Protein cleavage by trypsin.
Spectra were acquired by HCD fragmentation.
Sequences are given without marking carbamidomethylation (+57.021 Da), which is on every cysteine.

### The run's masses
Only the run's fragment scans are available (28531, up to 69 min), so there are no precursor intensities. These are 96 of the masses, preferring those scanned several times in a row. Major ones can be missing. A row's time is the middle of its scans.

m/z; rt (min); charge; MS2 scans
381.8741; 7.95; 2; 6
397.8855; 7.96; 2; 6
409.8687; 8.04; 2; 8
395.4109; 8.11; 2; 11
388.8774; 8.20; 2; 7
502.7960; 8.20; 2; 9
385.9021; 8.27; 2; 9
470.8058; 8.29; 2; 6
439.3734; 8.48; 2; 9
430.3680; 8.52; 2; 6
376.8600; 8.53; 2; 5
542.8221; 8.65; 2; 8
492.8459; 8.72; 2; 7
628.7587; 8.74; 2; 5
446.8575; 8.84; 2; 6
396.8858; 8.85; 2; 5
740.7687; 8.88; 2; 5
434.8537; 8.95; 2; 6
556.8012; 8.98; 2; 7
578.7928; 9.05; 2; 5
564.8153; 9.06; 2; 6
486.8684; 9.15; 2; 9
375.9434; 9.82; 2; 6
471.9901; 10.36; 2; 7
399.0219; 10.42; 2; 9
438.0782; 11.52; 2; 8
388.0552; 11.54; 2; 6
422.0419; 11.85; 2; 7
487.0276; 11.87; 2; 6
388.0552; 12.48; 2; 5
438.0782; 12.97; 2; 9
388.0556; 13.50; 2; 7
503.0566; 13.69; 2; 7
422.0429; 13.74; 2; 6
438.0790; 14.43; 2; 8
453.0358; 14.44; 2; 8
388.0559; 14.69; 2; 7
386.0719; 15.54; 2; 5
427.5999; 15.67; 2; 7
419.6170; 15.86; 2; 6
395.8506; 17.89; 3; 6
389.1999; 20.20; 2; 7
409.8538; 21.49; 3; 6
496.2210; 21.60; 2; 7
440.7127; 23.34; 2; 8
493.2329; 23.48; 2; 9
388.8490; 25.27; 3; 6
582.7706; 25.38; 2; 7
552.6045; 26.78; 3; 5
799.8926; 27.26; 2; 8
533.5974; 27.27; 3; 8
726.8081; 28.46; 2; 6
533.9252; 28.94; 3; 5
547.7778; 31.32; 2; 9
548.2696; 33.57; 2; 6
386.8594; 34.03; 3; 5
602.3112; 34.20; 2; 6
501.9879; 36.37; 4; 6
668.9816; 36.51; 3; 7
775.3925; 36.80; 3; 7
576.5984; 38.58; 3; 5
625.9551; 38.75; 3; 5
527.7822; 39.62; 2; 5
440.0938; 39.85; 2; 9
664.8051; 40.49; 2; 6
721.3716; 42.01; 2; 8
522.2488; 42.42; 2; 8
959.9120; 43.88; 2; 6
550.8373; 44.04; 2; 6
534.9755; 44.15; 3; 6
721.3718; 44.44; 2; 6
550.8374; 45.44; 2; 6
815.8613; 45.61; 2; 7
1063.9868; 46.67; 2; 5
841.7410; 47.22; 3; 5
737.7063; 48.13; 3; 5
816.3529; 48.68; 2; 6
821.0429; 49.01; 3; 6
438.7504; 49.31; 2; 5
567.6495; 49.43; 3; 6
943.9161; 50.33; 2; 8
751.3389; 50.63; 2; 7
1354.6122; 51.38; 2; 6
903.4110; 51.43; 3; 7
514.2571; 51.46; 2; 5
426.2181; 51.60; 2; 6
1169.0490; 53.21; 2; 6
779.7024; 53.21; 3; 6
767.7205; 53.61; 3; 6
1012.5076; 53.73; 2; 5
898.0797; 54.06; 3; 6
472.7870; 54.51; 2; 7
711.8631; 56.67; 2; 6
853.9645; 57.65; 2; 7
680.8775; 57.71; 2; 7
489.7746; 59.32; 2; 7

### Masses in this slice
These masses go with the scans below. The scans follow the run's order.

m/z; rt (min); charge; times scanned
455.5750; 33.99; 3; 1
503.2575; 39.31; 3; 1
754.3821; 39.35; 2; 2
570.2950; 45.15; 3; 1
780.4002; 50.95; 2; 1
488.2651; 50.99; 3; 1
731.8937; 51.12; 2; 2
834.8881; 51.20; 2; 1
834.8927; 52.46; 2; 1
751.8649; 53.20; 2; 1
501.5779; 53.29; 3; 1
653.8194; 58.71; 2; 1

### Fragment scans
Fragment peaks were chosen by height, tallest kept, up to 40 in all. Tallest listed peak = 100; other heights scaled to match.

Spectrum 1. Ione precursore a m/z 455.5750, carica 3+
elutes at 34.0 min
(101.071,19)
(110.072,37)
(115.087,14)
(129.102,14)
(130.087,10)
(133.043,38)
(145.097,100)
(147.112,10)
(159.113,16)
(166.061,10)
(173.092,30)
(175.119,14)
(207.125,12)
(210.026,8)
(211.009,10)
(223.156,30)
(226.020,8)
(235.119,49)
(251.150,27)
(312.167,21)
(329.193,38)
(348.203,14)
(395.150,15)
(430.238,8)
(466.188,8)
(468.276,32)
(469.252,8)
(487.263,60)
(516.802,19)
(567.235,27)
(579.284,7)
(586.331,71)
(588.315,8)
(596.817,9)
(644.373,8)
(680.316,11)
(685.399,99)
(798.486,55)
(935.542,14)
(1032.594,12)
Peaks accounted for:
ion	m/z
y1	175.119
y3	329.193
y4	430.238
y5	487.263
y6	586.331
y7	685.399
y8	798.486
y9	935.542
y9²⁺	468.276
y10	1032.594
y10²⁺	516.802
y11²⁺	596.817
b2	173.092
b5	567.235
b6	680.316
y3-NH3	312.167
y5-H2O	469.252
a2	145.097
internal-PH-CO	207.125
internal-HI-CO	223.156
internal-PH	235.119
internal-HI	251.150
internal-PHI	348.203
internal-CPH	395.150
internal-ACPH	466.188
immonium H	110.072
immonium C(cam)	133.043
Sequences that fit:
1. TACPHIVVGTPGR (0.99)

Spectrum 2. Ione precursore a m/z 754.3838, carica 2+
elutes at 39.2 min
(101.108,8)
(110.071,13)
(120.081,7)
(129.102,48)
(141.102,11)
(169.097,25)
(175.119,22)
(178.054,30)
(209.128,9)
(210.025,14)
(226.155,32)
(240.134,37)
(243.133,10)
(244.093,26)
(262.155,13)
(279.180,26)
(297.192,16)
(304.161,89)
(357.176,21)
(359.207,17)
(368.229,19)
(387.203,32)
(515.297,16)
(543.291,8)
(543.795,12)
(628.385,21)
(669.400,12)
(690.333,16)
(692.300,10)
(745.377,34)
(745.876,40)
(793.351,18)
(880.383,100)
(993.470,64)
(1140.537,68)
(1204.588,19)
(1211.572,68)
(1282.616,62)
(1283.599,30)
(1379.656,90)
Peaks accounted for:
ion	m/z
y1	175.119
y2	304.161
y5	692.300
y6	793.351
y7	880.383
y8	993.470
y9	1140.537
y10	1211.572
y11	1282.616
y12	1379.656
y12²⁺	690.333
b2	226.155
b3	297.192
b4	368.229
b5	515.297
b6	628.385
b11	1204.588
b2-NH3	209.128
b3-H2O	279.180
a1	101.108
prec-H2O²⁺	745.377
prec-NH3²⁺	745.876
internal-PA-CO	141.102
internal-PA	169.097
internal-PAA	240.134
internal-PAAF	387.203
immonium F	120.081
Sequences that fit:
1. KPAAFISTICDER (0.99)

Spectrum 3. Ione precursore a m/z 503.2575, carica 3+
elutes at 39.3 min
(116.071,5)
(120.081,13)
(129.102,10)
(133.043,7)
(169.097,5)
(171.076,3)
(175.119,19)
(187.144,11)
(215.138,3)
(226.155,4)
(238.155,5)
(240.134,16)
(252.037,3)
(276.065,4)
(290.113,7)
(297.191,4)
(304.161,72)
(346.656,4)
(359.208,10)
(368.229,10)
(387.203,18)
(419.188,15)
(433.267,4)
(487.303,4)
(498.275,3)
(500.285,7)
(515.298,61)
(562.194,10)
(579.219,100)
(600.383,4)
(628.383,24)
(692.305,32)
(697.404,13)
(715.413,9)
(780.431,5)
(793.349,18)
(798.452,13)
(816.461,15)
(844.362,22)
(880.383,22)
The same neutral mass as scan 2, in a different charge state and at about the same time. The peaks in common include scan 2's b4, b5, b6, y1, y2, y5, y6 and y7.
Peaks accounted for:
ion	m/z
y1	175.119
y2	304.161
y3	419.188
y4	579.219
y4²⁺	290.113
y5	692.305
y5²⁺	346.656
y6	793.349
y7	880.383
b2	226.155
b3	297.191
b4	368.229
b5	515.298
b6	628.383
b7	715.413
b8	816.461
y4-NH3	562.194
b5-NH3	498.275
b7-H2O	697.404
b8-H2O	798.452
a5	487.303
a6	600.383
internal-PA	169.097
internal-TI-CO	187.144
internal-TI	215.138
internal-PAA	240.134
internal-CD	276.065
internal-PAAF	387.203
internal-PAAFI	500.285
immonium F	120.081
immonium C(cam)	133.043
Sequences that fit:
1. KPAAFISTICDER (0.99)

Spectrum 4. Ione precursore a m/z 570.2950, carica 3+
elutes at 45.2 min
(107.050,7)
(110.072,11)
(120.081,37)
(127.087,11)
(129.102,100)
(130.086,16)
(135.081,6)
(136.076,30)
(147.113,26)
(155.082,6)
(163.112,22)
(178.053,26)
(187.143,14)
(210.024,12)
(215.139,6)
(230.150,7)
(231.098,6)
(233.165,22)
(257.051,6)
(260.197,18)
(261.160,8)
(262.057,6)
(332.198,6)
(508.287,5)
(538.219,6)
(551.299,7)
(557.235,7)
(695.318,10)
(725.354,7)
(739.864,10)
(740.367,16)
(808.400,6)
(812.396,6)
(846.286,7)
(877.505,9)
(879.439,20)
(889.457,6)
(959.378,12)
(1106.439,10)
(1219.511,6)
Peaks accounted for:
ion	m/z
y1	147.113
y2	260.197
y3²⁺	187.143
y7	877.505
y9²⁺	551.299
y12²⁺	739.864
b2	230.150
b9²⁺	538.219
y1-H2O	129.102
y1-NH3	130.086
immonium H	110.072
immonium F	120.081
y12²⁺ iso1	740.367
Sequences that fit:
1. TKFDDSHEDLFILK as its M+1 isotope (0.95)

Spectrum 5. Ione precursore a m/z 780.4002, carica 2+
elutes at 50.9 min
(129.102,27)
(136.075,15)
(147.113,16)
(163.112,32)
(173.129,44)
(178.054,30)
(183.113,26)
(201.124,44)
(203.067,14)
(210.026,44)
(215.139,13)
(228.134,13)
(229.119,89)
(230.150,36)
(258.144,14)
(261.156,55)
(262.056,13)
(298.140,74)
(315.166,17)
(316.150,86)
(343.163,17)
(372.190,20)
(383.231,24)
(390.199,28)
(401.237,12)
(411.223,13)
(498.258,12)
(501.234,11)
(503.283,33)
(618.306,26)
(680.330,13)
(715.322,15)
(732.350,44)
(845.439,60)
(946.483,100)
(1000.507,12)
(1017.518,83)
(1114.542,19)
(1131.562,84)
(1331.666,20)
Peaks accounted for:
ion	m/z
y1	147.113
y2	261.156
y3	390.199
y4	503.283
y5	618.306
y6	732.350
y7	845.439
y8	946.483
y9	1017.518
y10	1131.562
y12	1331.666
b2	229.119
b3	316.150
y1-H2O	129.102
y3-H2O	372.190
y6-NH3	715.322
y9-NH3	1000.507
y10-NH3	1114.542
b3-H2O	298.140
b4-H2O	411.223
a2	201.124
internal-DS	203.067
internal-TL	215.139
internal-LN	228.134
internal-SLN	315.166
internal-LND	343.163
Sequences that fit:
1. IDSLNATLNDLENK (0.99)

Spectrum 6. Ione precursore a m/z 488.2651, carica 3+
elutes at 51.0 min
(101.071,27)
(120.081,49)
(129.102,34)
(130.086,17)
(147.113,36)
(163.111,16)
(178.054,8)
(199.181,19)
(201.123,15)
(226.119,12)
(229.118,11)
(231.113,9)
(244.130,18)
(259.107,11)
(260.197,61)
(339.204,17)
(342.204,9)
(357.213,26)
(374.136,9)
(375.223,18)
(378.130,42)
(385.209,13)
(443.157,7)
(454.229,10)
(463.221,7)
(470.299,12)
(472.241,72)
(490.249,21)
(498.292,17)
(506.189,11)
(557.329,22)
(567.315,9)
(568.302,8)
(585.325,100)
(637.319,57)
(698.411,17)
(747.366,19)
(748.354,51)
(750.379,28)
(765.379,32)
Peaks accounted for:
ion	m/z
y1	147.113
y2	260.197
y3	375.223
y4	490.249
y5	637.319
y6	765.379
b2	244.130
b3	357.213
b4	472.241
b5	585.325
b6	698.411
y1-H2O	129.102
y1-NH3	130.086
y6-H2O	747.366
y6-NH3	748.354
b2-H2O	226.119
b3-H2O	339.204
b4-H2O	454.229
b5-H2O	567.315
b5-NH3	568.302
a5	557.329
internal-ID-CO	201.123
internal-ID	229.118
internal-IDI	342.204
internal-FDD	378.130
internal-KIDI	470.299
internal-QFDD	506.189
immonium Q	101.071
immonium F	120.081
Sequences that fit:
1. DKIDIIQFDDIK (0.99)

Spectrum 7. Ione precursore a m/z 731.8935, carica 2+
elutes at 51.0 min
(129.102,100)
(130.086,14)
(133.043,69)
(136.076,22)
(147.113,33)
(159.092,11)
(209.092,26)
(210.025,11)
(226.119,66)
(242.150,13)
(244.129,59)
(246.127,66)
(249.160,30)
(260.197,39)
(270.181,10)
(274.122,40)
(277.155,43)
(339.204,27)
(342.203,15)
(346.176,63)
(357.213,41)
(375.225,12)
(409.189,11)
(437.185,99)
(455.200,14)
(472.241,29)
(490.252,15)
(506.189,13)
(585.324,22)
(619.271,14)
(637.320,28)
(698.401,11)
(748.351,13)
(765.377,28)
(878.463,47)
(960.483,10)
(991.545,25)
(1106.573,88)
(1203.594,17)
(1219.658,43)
Same neutral mass as scan 6, at another charge and at about the same time. Recurring here: that scan's b5, b6, y1, y2, y3, y4, y5 and y6.
Peaks accounted for:
ion	m/z
y1	147.113
y2	260.197
y3	375.225
y4	490.252
y5	637.320
y6	765.377
y7	878.463
y8	991.545
y9	1106.573
y10	1219.658
b2	244.129
b3	357.213
b4	472.241
b5	585.324
b6	698.401
b10	1203.594
y1-H2O	129.102
y1-NH3	130.086
y6-NH3	748.351
b2-H2O	226.119
b3-H2O	339.204
internal-IQ	242.150
internal-IDI	342.203
internal-QFDD	506.189
Sequences that fit:
1. DKIDIIQFDDIK (0.99)

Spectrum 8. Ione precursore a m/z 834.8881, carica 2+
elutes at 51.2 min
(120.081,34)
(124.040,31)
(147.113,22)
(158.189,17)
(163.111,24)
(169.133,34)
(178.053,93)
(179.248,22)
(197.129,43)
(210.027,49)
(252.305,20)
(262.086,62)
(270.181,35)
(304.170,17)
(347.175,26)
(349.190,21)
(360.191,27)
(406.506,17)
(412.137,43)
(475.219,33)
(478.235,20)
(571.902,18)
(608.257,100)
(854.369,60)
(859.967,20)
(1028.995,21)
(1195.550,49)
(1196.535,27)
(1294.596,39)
Peaks accounted for:
ion	m/z
y1	147.113
y3	349.190
y4	478.235
y7	854.369
y10	1195.550
y11	1294.596
b3	262.086
y8-H2O²⁺	475.219
internal-GLV	270.181
immonium F	120.081
Sequences that fit:
1. GM[Oxidation]GLVNNIFNDEAMK (0.99)

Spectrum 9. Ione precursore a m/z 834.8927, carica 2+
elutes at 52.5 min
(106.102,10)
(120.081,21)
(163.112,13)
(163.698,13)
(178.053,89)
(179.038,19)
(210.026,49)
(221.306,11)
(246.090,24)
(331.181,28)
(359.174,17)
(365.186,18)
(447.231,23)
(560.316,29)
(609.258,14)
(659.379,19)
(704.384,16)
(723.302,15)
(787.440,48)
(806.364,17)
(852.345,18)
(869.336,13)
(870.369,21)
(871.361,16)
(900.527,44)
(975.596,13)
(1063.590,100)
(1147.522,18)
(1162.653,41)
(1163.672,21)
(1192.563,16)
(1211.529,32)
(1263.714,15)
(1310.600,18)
Peaks accounted for:
ion	m/z
y3	365.186
y5	609.258
y6	723.302
y7	870.369
y10	1211.529
y11	1310.600
y14²⁺	806.364
b3	246.090
b4	359.174
y7-H2O	852.345
a4	331.181
immonium F	120.081
Sequences that fit:
1. GMGLVNNIFNDEAM[Oxidation]K (0.99)
Apparently also in the isolation window: YGPSTVYLQVIGSGAR (2+, m/z 834.44): y5 447.231, y6 560.316, y7 659.379, y8 787.440, y9 900.527, y10 1063.590, y11 1162.653

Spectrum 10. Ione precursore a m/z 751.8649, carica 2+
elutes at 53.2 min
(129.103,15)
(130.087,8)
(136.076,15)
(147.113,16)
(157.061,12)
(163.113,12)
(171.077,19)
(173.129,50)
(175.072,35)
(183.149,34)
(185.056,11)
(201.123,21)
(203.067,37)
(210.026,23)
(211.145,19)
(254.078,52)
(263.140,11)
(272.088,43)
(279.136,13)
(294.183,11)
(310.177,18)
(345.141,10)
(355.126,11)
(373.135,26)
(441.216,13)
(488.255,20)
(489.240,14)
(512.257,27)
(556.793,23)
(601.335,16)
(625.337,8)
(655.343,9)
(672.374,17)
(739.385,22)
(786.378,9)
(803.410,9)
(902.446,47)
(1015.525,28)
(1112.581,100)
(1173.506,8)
Peaks accounted for:
ion	m/z
y1	147.113
y2	310.177
y3	441.216
y4	512.257
y5	625.337
y6	739.385
y7	902.446
y8	1015.525
y9	1112.581
y9²⁺	556.793
b2	203.067
y1-H2O	129.103
y1-NH3	130.087
b2-H2O	185.056
b3-H2O	272.088
b4-H2O	373.135
a2	175.072
internal-PL-CO	183.149
internal-PL	211.145
internal-PLYNI	601.335
internal-PLYNIA	672.374
immonium Y	136.076
Sequences that fit:
1. DSSTPLYNIAMYK (0.99)

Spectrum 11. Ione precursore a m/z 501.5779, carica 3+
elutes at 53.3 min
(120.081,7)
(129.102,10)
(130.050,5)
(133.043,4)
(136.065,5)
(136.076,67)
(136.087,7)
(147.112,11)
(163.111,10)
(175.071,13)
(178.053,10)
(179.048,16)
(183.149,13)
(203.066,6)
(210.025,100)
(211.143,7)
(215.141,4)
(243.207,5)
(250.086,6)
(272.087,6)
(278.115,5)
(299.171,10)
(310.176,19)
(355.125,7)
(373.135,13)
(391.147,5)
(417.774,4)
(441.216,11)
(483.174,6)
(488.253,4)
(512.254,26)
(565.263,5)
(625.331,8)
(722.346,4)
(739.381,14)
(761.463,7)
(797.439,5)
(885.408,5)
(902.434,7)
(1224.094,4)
Same neutral mass as scan 10, in a different charge state and at about the same time. Recurring here: that scan's b2, y1, y2, y3, y4, y5, y6 and y7.
Peaks accounted for:
ion	m/z
y1	147.112
y2	310.176
y3	441.216
y4	512.254
y5	625.331
y6	739.381
y7	902.434
b2	203.066
b4	391.147
y1-H2O	129.102
y6-NH3	722.346
y7-NH3	885.408
b3-H2O	272.087
b4-H2O	373.135
a2	175.071
internal-PL-CO	183.149
internal-PL	211.143
internal-YN	278.115
internal-NIA	299.171
internal-PLYN	488.253
immonium Y	136.076
Sequences that fit:
1. DSSTPLYNIAMYK (0.99)

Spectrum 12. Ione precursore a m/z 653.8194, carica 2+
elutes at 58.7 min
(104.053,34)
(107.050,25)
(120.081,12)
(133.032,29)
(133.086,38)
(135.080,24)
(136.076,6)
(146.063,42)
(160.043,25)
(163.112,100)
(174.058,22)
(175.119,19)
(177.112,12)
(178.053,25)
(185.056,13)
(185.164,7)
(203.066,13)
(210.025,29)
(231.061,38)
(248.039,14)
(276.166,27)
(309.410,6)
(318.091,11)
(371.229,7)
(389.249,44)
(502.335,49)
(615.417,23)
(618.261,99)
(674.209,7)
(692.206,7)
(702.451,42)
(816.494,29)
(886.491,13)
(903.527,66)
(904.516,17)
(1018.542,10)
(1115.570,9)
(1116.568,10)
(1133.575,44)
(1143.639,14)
Peaks accounted for: nothing assigned
Sequences that fit: unknown

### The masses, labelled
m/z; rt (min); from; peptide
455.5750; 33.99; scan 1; TACPHIVVGTPGR
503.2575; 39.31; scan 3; KPAAFISTICDER
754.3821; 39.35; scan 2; KPAAFISTICDER
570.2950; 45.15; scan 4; TKFDDSHEDLFILK as its M+1 isotope
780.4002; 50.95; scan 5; IDSLNATLNDLENK
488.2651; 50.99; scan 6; DKIDIIQFDDIK
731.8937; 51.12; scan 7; DKIDIIQFDDIK
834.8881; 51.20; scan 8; GM[Oxidation]GLVNNIFNDEAMK
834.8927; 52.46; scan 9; GMGLVNNIFNDEAM[Oxidation]K
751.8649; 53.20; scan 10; DSSTPLYNIAMYK
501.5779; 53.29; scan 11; DSSTPLYNIAMYK
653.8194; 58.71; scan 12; not assigned